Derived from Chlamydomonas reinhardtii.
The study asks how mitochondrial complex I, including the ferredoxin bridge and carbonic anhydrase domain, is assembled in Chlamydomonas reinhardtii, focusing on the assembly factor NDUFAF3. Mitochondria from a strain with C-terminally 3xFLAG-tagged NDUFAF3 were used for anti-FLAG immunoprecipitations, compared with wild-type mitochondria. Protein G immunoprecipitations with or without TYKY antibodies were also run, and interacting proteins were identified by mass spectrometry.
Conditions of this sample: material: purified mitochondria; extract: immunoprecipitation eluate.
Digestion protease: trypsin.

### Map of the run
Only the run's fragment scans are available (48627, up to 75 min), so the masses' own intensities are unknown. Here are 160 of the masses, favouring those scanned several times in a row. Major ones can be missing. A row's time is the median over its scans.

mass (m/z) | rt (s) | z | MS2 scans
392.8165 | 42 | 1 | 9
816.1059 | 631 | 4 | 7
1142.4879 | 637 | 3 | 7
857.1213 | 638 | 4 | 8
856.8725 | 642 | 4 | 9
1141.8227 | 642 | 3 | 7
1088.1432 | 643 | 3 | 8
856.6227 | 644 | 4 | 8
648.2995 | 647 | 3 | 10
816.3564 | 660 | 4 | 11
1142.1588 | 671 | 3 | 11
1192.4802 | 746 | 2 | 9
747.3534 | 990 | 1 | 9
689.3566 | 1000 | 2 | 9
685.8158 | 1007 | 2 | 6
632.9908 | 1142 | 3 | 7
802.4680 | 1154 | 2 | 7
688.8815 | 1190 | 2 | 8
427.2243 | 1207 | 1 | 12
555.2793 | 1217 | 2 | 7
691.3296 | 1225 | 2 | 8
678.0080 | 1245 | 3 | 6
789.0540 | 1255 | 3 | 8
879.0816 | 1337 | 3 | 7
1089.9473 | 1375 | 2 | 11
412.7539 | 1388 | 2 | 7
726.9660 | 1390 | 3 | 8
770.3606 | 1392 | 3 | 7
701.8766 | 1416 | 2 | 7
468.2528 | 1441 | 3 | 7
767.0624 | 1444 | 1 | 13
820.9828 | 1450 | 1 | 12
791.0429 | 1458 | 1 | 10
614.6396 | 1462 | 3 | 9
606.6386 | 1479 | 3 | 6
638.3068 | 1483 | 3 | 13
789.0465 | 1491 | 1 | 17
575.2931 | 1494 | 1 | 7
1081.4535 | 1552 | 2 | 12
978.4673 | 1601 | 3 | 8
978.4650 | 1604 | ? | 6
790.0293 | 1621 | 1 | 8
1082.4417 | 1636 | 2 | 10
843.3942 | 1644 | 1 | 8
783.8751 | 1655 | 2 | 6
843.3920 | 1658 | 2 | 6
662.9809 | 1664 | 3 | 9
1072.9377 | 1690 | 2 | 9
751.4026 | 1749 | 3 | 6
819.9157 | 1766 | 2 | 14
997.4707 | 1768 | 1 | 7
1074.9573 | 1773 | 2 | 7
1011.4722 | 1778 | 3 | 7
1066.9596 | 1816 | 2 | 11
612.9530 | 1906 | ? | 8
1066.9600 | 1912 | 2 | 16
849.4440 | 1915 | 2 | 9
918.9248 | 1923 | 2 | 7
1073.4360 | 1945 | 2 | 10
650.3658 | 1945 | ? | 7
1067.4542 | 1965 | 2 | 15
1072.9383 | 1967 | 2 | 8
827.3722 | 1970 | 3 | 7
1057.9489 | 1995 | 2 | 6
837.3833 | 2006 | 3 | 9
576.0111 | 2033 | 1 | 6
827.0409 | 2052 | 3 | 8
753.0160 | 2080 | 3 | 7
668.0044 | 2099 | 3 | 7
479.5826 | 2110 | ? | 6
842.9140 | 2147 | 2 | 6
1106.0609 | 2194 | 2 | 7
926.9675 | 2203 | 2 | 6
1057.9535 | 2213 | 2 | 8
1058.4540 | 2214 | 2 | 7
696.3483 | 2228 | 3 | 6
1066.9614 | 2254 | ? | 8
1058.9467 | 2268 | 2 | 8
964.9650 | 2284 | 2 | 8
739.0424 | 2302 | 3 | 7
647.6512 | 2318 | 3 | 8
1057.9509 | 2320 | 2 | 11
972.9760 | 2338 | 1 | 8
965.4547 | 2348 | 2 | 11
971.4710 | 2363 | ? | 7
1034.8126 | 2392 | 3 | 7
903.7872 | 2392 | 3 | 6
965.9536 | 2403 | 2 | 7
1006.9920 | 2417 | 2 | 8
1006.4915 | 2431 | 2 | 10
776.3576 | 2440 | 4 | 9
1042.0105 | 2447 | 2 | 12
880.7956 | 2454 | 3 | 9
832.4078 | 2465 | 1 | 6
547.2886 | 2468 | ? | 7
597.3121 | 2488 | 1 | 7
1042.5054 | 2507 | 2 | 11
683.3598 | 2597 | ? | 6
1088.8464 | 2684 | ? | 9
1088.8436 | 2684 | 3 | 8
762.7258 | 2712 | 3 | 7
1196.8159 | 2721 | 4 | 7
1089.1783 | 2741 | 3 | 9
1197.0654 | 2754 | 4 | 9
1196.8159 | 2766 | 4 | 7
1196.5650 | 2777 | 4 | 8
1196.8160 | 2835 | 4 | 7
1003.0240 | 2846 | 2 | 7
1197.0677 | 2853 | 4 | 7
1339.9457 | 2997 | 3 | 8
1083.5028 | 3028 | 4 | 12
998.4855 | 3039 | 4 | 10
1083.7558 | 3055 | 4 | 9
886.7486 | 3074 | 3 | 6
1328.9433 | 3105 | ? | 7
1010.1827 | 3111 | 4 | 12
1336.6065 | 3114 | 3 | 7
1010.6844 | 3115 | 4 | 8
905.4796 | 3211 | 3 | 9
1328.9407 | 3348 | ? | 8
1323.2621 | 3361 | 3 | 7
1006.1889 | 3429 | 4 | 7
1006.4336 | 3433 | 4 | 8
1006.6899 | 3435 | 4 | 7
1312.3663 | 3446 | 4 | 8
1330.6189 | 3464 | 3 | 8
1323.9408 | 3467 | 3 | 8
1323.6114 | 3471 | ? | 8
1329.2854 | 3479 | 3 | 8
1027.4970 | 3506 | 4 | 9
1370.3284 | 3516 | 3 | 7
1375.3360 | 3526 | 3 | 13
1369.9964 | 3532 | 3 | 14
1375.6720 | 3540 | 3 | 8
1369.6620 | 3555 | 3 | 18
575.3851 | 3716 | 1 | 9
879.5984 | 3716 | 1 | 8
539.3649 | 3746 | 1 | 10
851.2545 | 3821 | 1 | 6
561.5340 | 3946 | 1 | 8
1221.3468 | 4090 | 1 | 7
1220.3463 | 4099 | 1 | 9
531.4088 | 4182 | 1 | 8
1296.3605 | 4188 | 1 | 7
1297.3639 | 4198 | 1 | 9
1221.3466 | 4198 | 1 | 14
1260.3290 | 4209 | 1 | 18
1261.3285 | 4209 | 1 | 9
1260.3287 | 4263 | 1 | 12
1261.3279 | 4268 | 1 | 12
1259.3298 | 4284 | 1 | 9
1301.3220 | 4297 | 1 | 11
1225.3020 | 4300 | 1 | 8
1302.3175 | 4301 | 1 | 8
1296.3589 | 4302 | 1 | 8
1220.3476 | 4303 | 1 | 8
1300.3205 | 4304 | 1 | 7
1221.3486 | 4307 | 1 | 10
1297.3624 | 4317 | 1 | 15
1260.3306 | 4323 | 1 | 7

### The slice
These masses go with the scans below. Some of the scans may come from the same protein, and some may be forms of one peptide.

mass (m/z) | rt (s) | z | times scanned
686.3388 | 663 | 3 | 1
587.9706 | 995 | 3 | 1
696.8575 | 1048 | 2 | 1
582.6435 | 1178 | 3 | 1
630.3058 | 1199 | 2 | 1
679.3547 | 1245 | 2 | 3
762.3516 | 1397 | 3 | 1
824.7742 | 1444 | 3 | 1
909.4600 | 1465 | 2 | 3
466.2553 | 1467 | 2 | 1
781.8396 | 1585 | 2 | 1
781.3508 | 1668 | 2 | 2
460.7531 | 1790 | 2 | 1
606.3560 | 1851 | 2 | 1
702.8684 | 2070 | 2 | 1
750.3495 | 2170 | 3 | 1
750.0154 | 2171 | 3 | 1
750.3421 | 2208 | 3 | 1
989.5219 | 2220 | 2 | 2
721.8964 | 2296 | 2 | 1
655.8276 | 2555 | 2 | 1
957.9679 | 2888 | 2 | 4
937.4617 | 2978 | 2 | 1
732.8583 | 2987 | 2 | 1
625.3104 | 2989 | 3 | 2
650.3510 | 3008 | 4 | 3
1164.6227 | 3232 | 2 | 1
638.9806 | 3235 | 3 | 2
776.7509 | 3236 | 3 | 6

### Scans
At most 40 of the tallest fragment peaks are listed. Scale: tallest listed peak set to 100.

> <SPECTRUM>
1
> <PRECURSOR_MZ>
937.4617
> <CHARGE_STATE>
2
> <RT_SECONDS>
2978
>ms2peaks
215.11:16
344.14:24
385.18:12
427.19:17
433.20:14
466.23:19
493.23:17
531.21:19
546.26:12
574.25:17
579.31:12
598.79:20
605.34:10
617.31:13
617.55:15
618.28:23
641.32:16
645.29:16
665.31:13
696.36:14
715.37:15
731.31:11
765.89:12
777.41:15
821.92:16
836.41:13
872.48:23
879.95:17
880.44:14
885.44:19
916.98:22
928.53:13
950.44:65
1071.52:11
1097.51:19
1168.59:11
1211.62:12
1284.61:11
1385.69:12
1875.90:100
Fragment annotation: [(466.23, "y4"), (579.31, "y5 +I"), (777.41, "y7 +PT"), (1211.62, "y10 +MRF"), (715.37, "y12++ +FA"), (765.89, "y13++ +T"), (879.95, "y15++ +VE"), (215.11, "b2 +DV"), (344.14, "b3 +E"), (950.44, "b8"), (1097.51, "b9 +F"), (574.25, "b5-H2O"), (645.29, "b6-H2O")]
Top hit: DVETFAMRFPTIGFDK [very high]

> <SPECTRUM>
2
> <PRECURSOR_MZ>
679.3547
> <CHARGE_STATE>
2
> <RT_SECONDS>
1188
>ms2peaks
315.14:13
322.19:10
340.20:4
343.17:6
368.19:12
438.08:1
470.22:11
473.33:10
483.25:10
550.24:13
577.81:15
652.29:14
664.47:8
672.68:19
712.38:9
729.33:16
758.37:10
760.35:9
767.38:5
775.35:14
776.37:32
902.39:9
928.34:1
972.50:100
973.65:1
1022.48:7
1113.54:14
Fragment annotation: [(776.37, "y8"), (972.50, "y10 +PV"), (483.25, "b5"), (758.37, "y8-H2O"), (577.81, "y12-H2O++"), (368.19, "b4-H2O"), (1022.48, "b11-NH3")]
Top hit: GQSLPVPESGSATK [low]

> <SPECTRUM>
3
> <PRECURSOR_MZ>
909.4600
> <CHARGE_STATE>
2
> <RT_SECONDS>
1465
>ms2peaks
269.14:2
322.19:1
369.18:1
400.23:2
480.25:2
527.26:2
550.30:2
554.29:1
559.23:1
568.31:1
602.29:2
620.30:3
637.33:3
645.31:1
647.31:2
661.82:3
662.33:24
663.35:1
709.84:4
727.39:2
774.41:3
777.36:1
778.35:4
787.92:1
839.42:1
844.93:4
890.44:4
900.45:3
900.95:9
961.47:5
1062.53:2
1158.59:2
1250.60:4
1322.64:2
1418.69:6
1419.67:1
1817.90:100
Fragment annotation: [(322.19, "y2 +FR"), (662.33, "y5 +PNE"), (777.36, "y6 +D"), (890.44, "y7 +L"), (961.47, "y8 +A"), (1062.53, "y9 +T"), (1250.60, "y11 +ST"), (1418.69, "y13 +PA"), (709.84, "y13++"), (844.93, "y16++ +AAK"), (400.23, "b4"), (568.31, "b6 +PA"), (645.31, "y5-NH3"), (480.25, "b5-NH3"), (550.30, "b6-H2O"), (637.33, "b7-H2O"), (839.42, "b9-H2O"), (900.45, "p-H2O++"), (900.95, "p-NH3++"), (1817.90, "p")]
Top hit: EAAKPASTTALDPNEFR [very high]

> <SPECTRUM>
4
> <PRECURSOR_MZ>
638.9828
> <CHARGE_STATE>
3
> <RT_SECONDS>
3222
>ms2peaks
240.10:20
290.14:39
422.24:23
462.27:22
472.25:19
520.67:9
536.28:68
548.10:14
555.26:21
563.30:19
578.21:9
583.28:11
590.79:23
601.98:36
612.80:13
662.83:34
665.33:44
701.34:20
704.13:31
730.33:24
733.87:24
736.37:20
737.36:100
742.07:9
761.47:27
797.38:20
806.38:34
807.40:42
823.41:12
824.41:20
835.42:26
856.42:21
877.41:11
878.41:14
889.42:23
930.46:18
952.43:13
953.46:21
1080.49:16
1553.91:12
Fragment annotation: [(290.14, "y2 +DR"), (536.28, "y4 +FV"), (665.33, "y5 +E"), (736.37, "y6 +A"), (835.42, "y7 +V"), (806.38, "y13++"), (823.41, "b7"), (952.43, "b8 +E"), (1080.49, "b9 +Q"), (797.38, "y13-H2O++")]
Top hit: GFVEKDFEQVAEFVDR [very high]

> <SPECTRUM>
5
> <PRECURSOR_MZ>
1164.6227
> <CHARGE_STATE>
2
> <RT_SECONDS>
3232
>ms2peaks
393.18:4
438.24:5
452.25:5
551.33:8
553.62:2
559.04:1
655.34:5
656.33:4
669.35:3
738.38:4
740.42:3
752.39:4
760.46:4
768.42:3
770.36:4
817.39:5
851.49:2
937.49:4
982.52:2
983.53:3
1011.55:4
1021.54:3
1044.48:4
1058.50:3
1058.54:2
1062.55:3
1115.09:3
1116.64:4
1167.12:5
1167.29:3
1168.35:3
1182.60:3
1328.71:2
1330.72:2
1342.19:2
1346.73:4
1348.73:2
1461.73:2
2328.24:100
Fragment annotation: [(1021.54, "y8"), (1346.73, "y11 +PDL"), (1461.73, "y12 +D"), (937.49, "y16++"), (1058.54, "y19++ +NAG"), (1115.09, "y20++ +L"), (768.42, "b8"), (982.52, "b10 +VD"), (1116.64, "y9-H2O"), (1328.71, "y11-H2O"), (438.24, "b5-NH3"), (1062.55, "b11-NH3"), (740.42, "a8"), (2328.24, "p")]
Top hit: VLNAGLAEVDPDLFDIIEKEK [high]

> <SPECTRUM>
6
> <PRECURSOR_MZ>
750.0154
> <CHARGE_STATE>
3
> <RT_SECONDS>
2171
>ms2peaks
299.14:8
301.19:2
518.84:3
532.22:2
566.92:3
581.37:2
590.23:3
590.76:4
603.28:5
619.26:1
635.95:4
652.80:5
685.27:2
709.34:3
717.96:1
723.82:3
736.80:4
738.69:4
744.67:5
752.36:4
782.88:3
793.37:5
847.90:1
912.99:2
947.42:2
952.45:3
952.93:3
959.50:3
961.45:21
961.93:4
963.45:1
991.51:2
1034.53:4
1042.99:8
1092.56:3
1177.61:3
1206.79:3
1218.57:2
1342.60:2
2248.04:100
Fragment annotation: [(652.80, "y10++"), (709.34, "y11++ +I"), (782.88, "y12++ +F"), (961.45, "y16++"), (1042.99, "y17++ +Y"), (952.45, "y16-H2O++"), (952.93, "y16-NH3++"), (299.14, "a2")]
Top hit: YYGGNEFIDQAERLC[+57.0215]QER [high]

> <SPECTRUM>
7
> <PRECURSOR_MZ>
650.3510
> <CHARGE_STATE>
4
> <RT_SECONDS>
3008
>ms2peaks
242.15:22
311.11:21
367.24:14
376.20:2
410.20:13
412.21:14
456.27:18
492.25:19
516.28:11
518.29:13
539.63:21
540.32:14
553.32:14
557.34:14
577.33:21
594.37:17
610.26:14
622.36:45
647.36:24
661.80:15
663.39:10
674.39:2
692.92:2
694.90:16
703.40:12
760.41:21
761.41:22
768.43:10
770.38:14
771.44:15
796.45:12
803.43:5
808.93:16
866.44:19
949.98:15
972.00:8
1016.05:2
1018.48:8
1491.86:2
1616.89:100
Fragment annotation: [(674.39, "y5"), (803.43, "y6 +E"), (760.41, "y12++"), (1616.89, "y13 +P"), (808.93, "y13++"), (539.63, "y13+++"), (866.44, "y14++ +D"), (768.43, "b8"), (972.00, "y16-NH3++"), (622.36, "b7-NH3"), (242.15, "int(AGL)")]
Top hit: VLNAGLAEVDPDLFDIIEKEKNR [high]

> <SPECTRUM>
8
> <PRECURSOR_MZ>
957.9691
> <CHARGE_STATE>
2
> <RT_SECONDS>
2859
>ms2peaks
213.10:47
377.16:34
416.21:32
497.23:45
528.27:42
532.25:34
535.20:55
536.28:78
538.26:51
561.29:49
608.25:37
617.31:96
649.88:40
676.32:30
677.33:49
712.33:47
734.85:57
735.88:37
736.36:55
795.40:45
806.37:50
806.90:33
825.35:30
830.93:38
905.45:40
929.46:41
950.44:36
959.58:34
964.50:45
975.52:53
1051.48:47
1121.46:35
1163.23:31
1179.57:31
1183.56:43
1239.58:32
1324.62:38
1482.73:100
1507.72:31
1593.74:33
Same neutral mass as scan 4, at another charge, but 6 min earlier. Recurring here: that scan's y4, y6 and y13++.
Fragment annotation: [(536.28, "y4"), (736.36, "y6 +AE"), (1239.58, "y10"), (1482.73, "y12 +KD"), (806.37, "y13++ +E"), (929.46, "y15++ +FV"), (561.29, "b5"), (676.32, "b6 +D"), (1179.57, "b10"), (538.26, "y9-NH3++"), (1593.74, "y13-H2O")]
Top hit: GFVEKDFEQVAEFVDR [high]

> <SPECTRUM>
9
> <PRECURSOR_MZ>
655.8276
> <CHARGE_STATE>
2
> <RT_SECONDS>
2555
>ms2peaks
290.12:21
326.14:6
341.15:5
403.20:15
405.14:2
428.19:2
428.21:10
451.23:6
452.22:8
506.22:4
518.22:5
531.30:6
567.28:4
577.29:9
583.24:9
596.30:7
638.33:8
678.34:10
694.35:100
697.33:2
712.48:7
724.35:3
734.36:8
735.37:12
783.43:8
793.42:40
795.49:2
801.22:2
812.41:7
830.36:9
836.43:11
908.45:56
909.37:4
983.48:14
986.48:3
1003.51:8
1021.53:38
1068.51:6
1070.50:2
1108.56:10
Fragment annotation: [(451.23, "y3 +FER"), (694.35, "y6 +GSV"), (793.42, "y7 +V"), (908.45, "y8 +D"), (1021.53, "y9 +L"), (290.12, "b3 +TGM"), (403.20, "b4 +L"), (1003.51, "y9-H2O"), (596.30, "y11-H2O++")]
Top hit: TGMLDVGSVFER [high]

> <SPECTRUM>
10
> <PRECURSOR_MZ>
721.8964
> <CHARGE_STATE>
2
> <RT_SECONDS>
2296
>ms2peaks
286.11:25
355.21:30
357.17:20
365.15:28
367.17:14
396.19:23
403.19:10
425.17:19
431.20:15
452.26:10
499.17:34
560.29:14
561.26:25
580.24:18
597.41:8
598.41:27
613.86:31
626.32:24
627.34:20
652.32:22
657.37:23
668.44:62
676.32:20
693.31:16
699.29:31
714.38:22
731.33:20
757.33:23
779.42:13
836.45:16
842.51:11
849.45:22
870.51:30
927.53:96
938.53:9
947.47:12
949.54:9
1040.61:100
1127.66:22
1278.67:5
Fragment annotation: [(597.41, "y5"), (668.44, "y6 +A"), (870.51, "y8 +SD"), (927.53, "y9 +G"), (1040.61, "y10 +L"), (1127.66, "y11 +S"), (613.86, "y12++ +V"), (657.37, "y13++ +S"), (403.19, "b4"), (757.33, "b8-H2O")]
Top hit: ESVSLGSDAPLLVR [very high]

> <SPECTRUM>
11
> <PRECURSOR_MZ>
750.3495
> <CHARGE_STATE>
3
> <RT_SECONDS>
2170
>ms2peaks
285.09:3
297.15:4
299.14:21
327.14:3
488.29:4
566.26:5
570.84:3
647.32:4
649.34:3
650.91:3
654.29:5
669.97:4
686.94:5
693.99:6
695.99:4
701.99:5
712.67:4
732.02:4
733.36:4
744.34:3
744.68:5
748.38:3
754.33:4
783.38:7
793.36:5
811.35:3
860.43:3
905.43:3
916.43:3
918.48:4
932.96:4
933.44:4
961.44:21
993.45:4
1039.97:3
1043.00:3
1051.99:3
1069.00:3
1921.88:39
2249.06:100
Fragment annotation: no assignments
Top hit: no reliable match

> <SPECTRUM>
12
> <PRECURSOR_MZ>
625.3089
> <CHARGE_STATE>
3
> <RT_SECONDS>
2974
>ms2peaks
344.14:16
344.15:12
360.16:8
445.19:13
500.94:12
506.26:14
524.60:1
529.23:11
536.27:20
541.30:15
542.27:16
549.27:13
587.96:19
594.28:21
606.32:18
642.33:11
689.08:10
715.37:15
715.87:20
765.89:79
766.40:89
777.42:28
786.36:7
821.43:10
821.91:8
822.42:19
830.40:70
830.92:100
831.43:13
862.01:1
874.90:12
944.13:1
Same neutral mass as scan 1, in a different charge state and at about the same time. The peaks in common include scan 1's b3, y7, y12++ and y13++.
Fragment annotation: [(777.42, "y7"), (606.32, "y10++ +MRF"), (715.37, "y12++ +FA"), (765.89, "y13++ +T"), (830.40, "y14++ +E"), (344.14, "b3 +DVE"), (445.19, "b4 +T"), (549.27, "b9++"), (821.91, "y14-NH3++"), (715.87, "y12++ iso1")]
Top hit: DVETFAMRFPTIGFDK [high]

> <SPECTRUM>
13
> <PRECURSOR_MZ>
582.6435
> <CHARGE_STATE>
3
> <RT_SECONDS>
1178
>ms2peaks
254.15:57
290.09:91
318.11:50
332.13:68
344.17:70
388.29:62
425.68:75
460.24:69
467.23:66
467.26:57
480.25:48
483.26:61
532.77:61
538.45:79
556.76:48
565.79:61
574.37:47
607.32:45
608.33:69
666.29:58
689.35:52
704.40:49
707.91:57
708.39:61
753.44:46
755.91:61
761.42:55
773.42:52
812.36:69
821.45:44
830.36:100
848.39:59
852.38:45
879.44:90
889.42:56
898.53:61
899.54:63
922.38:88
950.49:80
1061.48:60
Fragment annotation: [(388.29, "y3 +LKK"), (898.53, "y8"), (608.33, "y11++ +EST"), (707.91, "y13++ +AK"), (773.42, "y14++ +M"), (332.13, "b3 +EAM"), (848.39, "b8"), (830.36, "b8-H2O")]
Top hit: EAMAKESTPDINALKK [high]

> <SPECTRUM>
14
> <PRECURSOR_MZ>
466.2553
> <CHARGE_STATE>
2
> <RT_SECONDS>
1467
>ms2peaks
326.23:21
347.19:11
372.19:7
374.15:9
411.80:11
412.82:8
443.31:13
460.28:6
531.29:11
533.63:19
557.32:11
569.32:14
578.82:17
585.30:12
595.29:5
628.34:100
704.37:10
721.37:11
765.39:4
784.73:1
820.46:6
Fragment annotation: [(531.29, "y5"), (628.34, "b7")]
Top hit: GVFPGAVER [high]

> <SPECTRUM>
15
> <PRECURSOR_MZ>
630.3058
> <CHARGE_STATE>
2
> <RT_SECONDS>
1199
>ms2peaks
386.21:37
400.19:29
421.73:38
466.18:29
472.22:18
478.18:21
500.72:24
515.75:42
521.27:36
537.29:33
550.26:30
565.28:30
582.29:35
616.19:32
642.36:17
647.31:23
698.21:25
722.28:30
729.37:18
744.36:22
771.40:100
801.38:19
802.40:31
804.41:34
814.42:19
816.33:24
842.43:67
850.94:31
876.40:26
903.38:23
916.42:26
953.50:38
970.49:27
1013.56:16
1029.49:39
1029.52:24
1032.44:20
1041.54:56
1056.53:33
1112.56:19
Fragment annotation: [(550.26, "y6"), (647.31, "y7 +P"), (744.36, "y8 +P"), (801.38, "y9 +G"), (916.42, "y10 +D"), (1029.49, "y11 +L")]
Top hit: MVLDGPPGGSSSR [high]

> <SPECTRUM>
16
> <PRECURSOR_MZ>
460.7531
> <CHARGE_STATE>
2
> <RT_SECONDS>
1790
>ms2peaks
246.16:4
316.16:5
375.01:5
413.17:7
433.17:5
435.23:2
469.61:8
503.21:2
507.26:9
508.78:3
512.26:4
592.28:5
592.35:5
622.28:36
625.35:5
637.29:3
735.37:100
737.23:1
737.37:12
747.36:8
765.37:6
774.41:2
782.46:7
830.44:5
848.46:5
Fragment annotation: [(246.16, "y2 +AR"), (507.26, "y4 +NF"), (622.28, "y5 +D"), (735.37, "y6 +L")]
Top hit: KGLDNFAR [moderate]

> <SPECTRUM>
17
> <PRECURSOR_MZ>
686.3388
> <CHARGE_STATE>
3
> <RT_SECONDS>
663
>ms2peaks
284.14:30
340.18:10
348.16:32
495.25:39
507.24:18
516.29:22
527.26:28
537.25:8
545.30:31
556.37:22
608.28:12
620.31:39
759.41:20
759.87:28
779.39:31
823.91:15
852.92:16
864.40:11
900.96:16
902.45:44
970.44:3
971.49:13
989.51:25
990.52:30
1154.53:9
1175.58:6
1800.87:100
Fragment annotation: [(556.37, "y5"), (989.51, "y10"), (495.25, "y10++"), (1175.58, "y12 +SV"), (759.87, "y17++"), (823.91, "y19++ +AG"), (1800.87, "y21 +PG"), (900.96, "y21++"), (971.49, "y10-H2O"), (779.39, "y18-H2O++"), (608.28, "b9-H2O"), (864.40, "b13-H2O")]
Top hit: AGAGPGAGSGAAGSVSGSSDGKPVR [high]

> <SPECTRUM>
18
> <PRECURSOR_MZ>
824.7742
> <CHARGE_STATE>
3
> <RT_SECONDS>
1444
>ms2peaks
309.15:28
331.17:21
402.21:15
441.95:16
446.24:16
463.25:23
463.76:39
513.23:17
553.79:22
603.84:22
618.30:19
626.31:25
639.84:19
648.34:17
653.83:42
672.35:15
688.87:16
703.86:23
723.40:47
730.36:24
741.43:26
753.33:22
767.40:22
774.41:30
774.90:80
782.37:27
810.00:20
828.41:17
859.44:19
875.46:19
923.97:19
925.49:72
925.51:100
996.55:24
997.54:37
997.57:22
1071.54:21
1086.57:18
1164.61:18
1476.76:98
Fragment annotation: no assignments
Top hit: no confident match

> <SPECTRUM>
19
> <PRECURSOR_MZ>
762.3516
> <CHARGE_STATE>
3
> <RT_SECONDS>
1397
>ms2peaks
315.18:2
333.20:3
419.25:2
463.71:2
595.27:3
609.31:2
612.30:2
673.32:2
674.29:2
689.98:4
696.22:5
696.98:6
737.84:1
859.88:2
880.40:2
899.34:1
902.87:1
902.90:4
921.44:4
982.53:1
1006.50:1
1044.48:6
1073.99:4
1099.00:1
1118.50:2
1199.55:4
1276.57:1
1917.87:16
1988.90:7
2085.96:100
Fragment annotation: [(673.32, "y11++"), (737.84, "y12++ +E"), (902.90, "y15++ +SNE"), (1917.87, "y16 +L"), (1988.90, "y17 +A"), (2085.96, "y18 +P"), (315.18, "y3-H2O"), (1199.55, "y10-NH3"), (1099.00, "y19-NH3++")]
Top hit: AQPALSNEEEYSRFSQDASR [high]

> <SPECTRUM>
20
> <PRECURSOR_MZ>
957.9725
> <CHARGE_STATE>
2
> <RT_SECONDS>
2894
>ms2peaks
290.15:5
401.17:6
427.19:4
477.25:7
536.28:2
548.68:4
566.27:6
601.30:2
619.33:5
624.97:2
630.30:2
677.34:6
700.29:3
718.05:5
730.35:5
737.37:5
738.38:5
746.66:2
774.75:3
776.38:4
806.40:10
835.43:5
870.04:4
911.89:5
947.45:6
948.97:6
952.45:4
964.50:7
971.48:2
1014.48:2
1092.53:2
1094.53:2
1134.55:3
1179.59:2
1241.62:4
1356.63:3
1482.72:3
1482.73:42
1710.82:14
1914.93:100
The same neutral mass as scan 4, at another charge, but 5 min earlier. Shared peaks include that scan's y2, y4, y7 and y13++.
Fragment annotation: [(290.15, "y2 +DR"), (536.28, "y4 +FV"), (835.43, "y7 +VAE"), (1092.53, "y9 +EQ"), (1482.72, "y12 +KDF"), (806.40, "y13++ +E"), (1710.82, "y14 +V"), (952.45, "b8"), (948.97, "p-H2O++"), (1914.93, "p")]
Top hit: GFVEKDFEQVAEFVDR [very high]

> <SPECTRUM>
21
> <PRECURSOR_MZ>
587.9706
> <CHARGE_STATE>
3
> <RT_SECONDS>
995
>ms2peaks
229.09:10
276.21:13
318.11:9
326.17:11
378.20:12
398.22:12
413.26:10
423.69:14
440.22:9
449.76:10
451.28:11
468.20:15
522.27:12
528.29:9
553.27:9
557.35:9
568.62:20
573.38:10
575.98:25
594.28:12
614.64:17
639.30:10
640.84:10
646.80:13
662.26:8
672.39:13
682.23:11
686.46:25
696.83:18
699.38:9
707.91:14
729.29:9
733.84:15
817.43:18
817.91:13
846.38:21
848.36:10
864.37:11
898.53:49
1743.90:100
Compared with scan 13, the neutral mass is about 15.98 Da heavier. Recurring here: scan 13's y8 and y13++. Shifted by that mass: that scan's b8 to 864.37.
Fragment annotation: [(573.38, "y5"), (686.46, "y6 +I"), (898.53, "y8 +PD"), (672.39, "y12++"), (707.91, "y13++ +A"), (864.37, "b8"), (699.38, "y13-NH3++"), (846.38, "b8-H2O"), (423.69, "b8-H2O++"), (326.17, "int(PDI)")]
Top hit: EAM[+15.9949]AKESTPDINALKK [high]

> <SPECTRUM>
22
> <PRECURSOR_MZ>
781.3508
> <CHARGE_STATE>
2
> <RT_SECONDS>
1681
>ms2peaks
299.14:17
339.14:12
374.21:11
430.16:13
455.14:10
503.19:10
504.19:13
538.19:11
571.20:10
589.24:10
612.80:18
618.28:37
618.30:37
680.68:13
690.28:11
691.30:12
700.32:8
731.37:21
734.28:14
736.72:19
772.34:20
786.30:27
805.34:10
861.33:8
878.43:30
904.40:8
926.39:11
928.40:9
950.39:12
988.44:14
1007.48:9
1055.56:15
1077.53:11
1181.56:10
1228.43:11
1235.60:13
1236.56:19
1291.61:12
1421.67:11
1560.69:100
Fragment annotation: [(618.28, "y5"), (731.37, "y6 +I"), (878.43, "y7 +F"), (1007.48, "y8 +E"), (691.30, "y12-NH3++"), (538.19, "b5-NH3"), (926.39, "b8-H2O"), (299.14, "a2"), (772.34, "p-H2O++")]
Top hit: YYGGNEFIDQAER [high]

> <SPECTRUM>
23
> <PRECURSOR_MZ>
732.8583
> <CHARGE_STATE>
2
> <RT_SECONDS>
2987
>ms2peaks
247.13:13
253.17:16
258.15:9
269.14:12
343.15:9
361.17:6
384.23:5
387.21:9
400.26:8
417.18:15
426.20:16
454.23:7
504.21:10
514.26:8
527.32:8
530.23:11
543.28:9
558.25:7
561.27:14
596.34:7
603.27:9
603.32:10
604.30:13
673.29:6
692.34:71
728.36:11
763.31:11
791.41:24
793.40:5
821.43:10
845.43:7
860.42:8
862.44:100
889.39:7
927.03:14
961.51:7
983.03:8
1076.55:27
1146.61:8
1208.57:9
Fragment annotation: [(692.34, "y6"), (791.41, "y7 +V"), (862.44, "y8 +A"), (961.51, "y9 +V"), (1076.55, "y10 +D"), (504.21, "b5"), (603.27, "b6 +V"), (860.42, "b9 +AVS"), (417.18, "int(GIMD)")]
Top hit: SGIMDVAVSMVEAR [very high]

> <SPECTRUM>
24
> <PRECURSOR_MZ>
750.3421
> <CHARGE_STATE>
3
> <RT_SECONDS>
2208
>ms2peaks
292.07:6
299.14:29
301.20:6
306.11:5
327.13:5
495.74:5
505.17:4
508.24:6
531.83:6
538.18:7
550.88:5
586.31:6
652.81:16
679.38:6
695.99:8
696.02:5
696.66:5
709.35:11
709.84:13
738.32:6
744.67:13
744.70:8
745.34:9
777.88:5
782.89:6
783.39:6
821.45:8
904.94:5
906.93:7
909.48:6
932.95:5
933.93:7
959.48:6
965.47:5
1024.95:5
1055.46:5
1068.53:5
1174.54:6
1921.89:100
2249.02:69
Fragment annotation: [(495.74, "y7++"), (652.81, "y10++ +DQA"), (709.35, "y11++ +I"), (782.89, "y12++ +F"), (932.95, "y15++ +GNE"), (1921.89, "y16 +G"), (327.13, "b2 +YY"), (299.14, "a2"), (783.39, "y12++ iso1")]
Top hit: YYGGNEFIDQAERLC[+57.0215]QER via the M+1 peak [high]

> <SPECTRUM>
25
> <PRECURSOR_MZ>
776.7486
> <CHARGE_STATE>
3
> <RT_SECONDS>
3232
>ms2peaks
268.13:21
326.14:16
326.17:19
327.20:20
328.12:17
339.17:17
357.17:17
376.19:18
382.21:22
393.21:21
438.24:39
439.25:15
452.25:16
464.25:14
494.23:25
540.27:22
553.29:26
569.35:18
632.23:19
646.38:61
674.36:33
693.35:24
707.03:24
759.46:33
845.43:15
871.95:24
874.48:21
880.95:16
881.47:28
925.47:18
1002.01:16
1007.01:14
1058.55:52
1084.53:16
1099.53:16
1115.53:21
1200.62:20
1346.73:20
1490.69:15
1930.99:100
Fragment annotation: [(646.38, "y5"), (759.46, "y6 +I"), (874.48, "y7 +D"), (1346.73, "y11"), (845.43, "y14++ +EVD"), (880.95, "y15++ +A"), (1930.99, "y17 +GL"), (1058.55, "y19++ +NA"), (327.20, "b3 +VLN"), (871.95, "y15-H2O++"), (438.24, "b5-NH3")]
Top hit: VLNAGLAEVDPDLFDIIEKEK [high]

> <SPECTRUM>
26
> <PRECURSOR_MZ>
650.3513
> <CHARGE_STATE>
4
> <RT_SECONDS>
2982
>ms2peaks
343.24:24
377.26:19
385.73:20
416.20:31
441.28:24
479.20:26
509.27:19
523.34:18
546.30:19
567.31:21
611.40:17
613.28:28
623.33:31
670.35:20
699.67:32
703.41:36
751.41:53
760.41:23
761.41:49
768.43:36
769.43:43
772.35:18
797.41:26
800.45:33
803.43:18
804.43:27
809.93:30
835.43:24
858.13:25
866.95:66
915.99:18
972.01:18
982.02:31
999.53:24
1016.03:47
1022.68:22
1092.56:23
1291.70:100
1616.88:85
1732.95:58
Same precursor as scan 7 and at about the same time. Shared peaks include scan 7's b8, y6, y12++ and y13.
Fragment annotation: [(546.30, "y4"), (803.43, "y6 +EK"), (1291.70, "y10"), (760.41, "y12++ +DL"), (1616.88, "y13 +P"), (915.99, "y15++ +VD"), (1016.03, "y17++ +AE"), (768.43, "b8"), (972.01, "y16-NH3++"), (1092.56, "y19-NH3++"), (751.41, "b8-NH3")]
Top hit: VLNAGLAEVDPDLFDIIEKEKNR [high]

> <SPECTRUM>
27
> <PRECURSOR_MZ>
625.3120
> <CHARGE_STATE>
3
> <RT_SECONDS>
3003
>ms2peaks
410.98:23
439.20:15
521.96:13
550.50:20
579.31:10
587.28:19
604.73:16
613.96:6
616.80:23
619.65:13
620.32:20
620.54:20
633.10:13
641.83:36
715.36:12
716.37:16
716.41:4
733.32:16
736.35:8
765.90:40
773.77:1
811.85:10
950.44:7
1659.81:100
The same neutral mass as scan 1, in a different charge state and at about the same time. Recurring here: that scan's b8, y5, y12++ and y13++.
Fragment annotation: [(579.31, "y5"), (641.83, "y11++"), (715.36, "y12++ +F"), (765.90, "y13++ +T"), (1659.81, "y14 +E"), (950.44, "b8")]
Top hit: DVETFAMRFPTIGFDK [high]

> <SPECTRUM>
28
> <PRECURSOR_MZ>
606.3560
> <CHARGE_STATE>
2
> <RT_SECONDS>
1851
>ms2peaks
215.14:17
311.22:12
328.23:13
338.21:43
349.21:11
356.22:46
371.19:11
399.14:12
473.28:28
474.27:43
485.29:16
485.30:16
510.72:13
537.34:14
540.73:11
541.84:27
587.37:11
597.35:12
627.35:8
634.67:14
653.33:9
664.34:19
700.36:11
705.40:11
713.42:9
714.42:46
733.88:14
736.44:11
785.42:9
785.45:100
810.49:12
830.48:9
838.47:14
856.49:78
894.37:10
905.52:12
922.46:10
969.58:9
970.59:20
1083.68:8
Fragment annotation: [(473.28, "y5"), (714.42, "y7 +QL"), (785.45, "y8 +A"), (856.49, "y9 +A"), (969.58, "y10 +L"), (485.29, "y10++"), (541.84, "y11++ +L"), (356.22, "b3 +ELL"), (838.47, "y9-H2O"), (338.21, "b3-H2O"), (215.14, "a2"), (328.23, "a3"), (597.35, "p-H2O++")]
Top hit: ELLAAQLPAASK [very high]

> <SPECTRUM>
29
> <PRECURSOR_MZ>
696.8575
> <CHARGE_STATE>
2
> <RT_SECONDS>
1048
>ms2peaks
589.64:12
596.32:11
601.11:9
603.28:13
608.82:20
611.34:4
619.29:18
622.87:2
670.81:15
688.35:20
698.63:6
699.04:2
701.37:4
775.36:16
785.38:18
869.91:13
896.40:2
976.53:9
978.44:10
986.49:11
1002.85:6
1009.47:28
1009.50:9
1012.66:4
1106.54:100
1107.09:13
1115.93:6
Fragment annotation: [(619.29, "y5"), (896.40, "y7 +NY"), (1009.47, "y8 +I"), (1106.54, "y9 +P"), (611.34, "b6"), (608.82, "y10-H2O++"), (688.35, "p-NH3++")]
Top hit: TGKPINYDIEDK [high]

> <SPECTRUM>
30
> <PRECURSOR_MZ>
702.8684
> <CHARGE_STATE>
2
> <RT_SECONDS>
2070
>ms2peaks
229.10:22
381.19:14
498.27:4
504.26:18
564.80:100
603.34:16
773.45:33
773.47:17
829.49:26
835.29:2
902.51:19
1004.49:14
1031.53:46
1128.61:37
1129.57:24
Fragment annotation: [(603.34, "y5"), (773.45, "y7 +GL"), (902.51, "y8 +E"), (1031.53, "y9 +E"), (1128.61, "y10 +P"), (564.80, "y10++")]
Top hit: YLPEEGLVETVR [high]

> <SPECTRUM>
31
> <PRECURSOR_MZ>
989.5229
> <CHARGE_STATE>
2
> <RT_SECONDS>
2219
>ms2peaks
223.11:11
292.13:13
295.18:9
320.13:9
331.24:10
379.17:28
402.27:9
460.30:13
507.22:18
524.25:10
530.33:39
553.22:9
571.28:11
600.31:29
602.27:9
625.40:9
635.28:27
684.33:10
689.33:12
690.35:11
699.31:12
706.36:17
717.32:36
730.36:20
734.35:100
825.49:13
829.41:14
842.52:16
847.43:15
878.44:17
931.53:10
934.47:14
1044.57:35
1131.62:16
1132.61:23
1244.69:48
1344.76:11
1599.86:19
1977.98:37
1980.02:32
Fragment annotation: [(331.24, "y3 +LAK"), (402.27, "y4 +A"), (530.33, "y6 +AG"), (842.52, "y9 +QAL"), (1044.57, "y11 +N[+0.9840]S"), (1131.62, "y12 +S"), (1244.69, "y13 +L"), (1599.86, "y16 +QQV"), (379.17, "b3 +SYQ"), (507.22, "b4 +Q"), (635.28, "b5 +Q"), (734.35, "b6 +V"), (847.43, "b7 +L"), (934.47, "b8 +S"), (825.49, "y9-NH3"), (717.32, "b6-NH3"), (829.41, "b7-H2O"), (223.11, "a2"), (292.13, "int(YQ)")]
Top hit: SYQQQVLSN[+0.9840]SQALAGALAK [high]

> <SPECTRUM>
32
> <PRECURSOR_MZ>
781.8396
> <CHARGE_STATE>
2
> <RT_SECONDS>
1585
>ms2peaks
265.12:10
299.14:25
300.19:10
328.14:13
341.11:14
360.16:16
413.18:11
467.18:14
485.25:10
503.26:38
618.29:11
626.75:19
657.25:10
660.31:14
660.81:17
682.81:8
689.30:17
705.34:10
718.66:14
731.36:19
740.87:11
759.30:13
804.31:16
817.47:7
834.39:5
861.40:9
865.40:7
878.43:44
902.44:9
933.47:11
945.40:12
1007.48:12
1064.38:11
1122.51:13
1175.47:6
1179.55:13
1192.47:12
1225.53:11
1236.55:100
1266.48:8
Relative to scan 22, this peptide measures about 0.98 Da heavier. Shared peaks include that scan's y5, y6, y7 and y8.
Fragment annotation: [(503.26, "y4"), (618.29, "y5 +D"), (731.36, "y6 +I"), (878.43, "y7 +F"), (1007.48, "y8 +E"), (1122.51, "y9 +N[+0.9840]"), (1179.55, "y10 +G"), (1236.55, "y11 +G"), (945.40, "b8"), (485.25, "y4-H2O"), (861.40, "y7-NH3"), (299.14, "a2")]
Top hit: YYGGN[+0.9840]EFIDQAER [very high]

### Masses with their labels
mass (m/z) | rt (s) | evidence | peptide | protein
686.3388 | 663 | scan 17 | AGAGPGAGSGAAGSVSGSSDGKPVR | Selenide, water dikinase (A0A2K3CZ09)
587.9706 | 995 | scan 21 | EAM[+15.9949]AKESTPDINALKK | shmt
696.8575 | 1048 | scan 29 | TGKPINYDIEDK | shmt
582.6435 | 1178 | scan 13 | EAMAKESTPDINALKK | shmt
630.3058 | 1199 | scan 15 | MVLDGPPGGSSSR | FAD dependent oxidoreductase domain-containing protein (A0A2K3D1V7)
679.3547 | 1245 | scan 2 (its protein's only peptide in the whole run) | GQSLPVPESGSATK (uncertain) | SET domain-containing protein (A0A2K3DJ23), if the peptide is right (rests on one peptide)
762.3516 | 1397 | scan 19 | AQPALSNEEEYSRFSQDASR | shmt
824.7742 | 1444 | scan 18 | unassigned | -
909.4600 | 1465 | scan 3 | EAAKPASTTALDPNEFR | FAD-binding FR-type domain-containing protein (A0A2K3D8R9)
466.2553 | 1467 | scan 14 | GVFPGAVER | Selenide, water dikinase (A0A2K3CZ09)
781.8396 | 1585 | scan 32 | YYGGN[+0.9840]EFIDQAER | shmt
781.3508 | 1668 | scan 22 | YYGGNEFIDQAER | shmt
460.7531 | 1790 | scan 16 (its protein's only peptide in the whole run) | KGLDNFAR (uncertain) | Uncharacterized protein (A0A2K3D4M6), if the peptide is right (rests on one peptide)
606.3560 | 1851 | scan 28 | ELLAAQLPAASK | FAD-binding FR-type domain-containing protein (A0A2K3D8R9)
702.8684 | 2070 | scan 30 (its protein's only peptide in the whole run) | YLPEEGLVETVR | DNA primase (A0A2K3DIG3) (rests on one peptide)
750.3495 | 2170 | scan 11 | unassigned | -
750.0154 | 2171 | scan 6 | YYGGNEFIDQAERLC[+57.0215]QER | shmt
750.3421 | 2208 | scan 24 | YYGGNEFIDQAERLC[+57.0215]QER via the M+1 peak | shmt
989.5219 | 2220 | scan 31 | SYQQQVLSN[+0.9840]SQALAGALAK | shmt
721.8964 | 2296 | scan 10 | ESVSLGSDAPLLVR | Amidinotransferase (A0A2K3DN34)
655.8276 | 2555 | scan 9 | TGMLDVGSVFER | FAD dependent oxidoreductase domain-containing protein (A0A2K3D1V7)
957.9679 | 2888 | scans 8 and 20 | GFVEKDFEQVAEFVDR | shmt
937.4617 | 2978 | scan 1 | DVETFAMRFPTIGFDK | shmt
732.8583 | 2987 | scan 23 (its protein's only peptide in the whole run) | SGIMDVAVSMVEAR | acetyl-CoA carboxytransferase (A8J646) (rests on one peptide)
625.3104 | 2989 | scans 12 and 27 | DVETFAMRFPTIGFDK | shmt
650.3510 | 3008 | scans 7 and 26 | VLNAGLAEVDPDLFDIIEKEKNR | shmt
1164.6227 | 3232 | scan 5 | VLNAGLAEVDPDLFDIIEKEK | shmt
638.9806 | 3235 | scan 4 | GFVEKDFEQVAEFVDR | shmt
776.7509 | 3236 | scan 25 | VLNAGLAEVDPDLFDIIEKEK | shmt

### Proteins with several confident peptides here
- Scans 1, 4, 5, 6, 7, 8, 12, 13, 19, 20, 21, 22, 24, 25, 26, 27, 29, 31 and 32: 10 peptides of Serine hydroxymethyltransferase (shmt, Q8W4V3). These scans cover residues 29-48, 56-78, 117-134, 315-326, 361-379, 447-462 and 482-513 of its 520 residues.
- Scans 3 and 28: 2 peptides of FAD-binding FR-type domain-containing protein (CHLRE_11g481126v5, A0A2K3D8R9). These scans cover residues 42-58 and 192-203 of its 249 residues.
- Scans 9 and 15: 2 peptides of FAD dependent oxidoreductase domain-containing protein (CHLRE_12g493500v5, A0A2K3D1V7). These scans cover residues 146-157 and 435-447 of its 507 residues.
- Scans 14 and 17: 2 peptides of Selenide, water dikinase (CHLRE_13g562501v5, A0A2K3CZ09). These scans cover residues 79-103 and 364-372 of its 450 residues.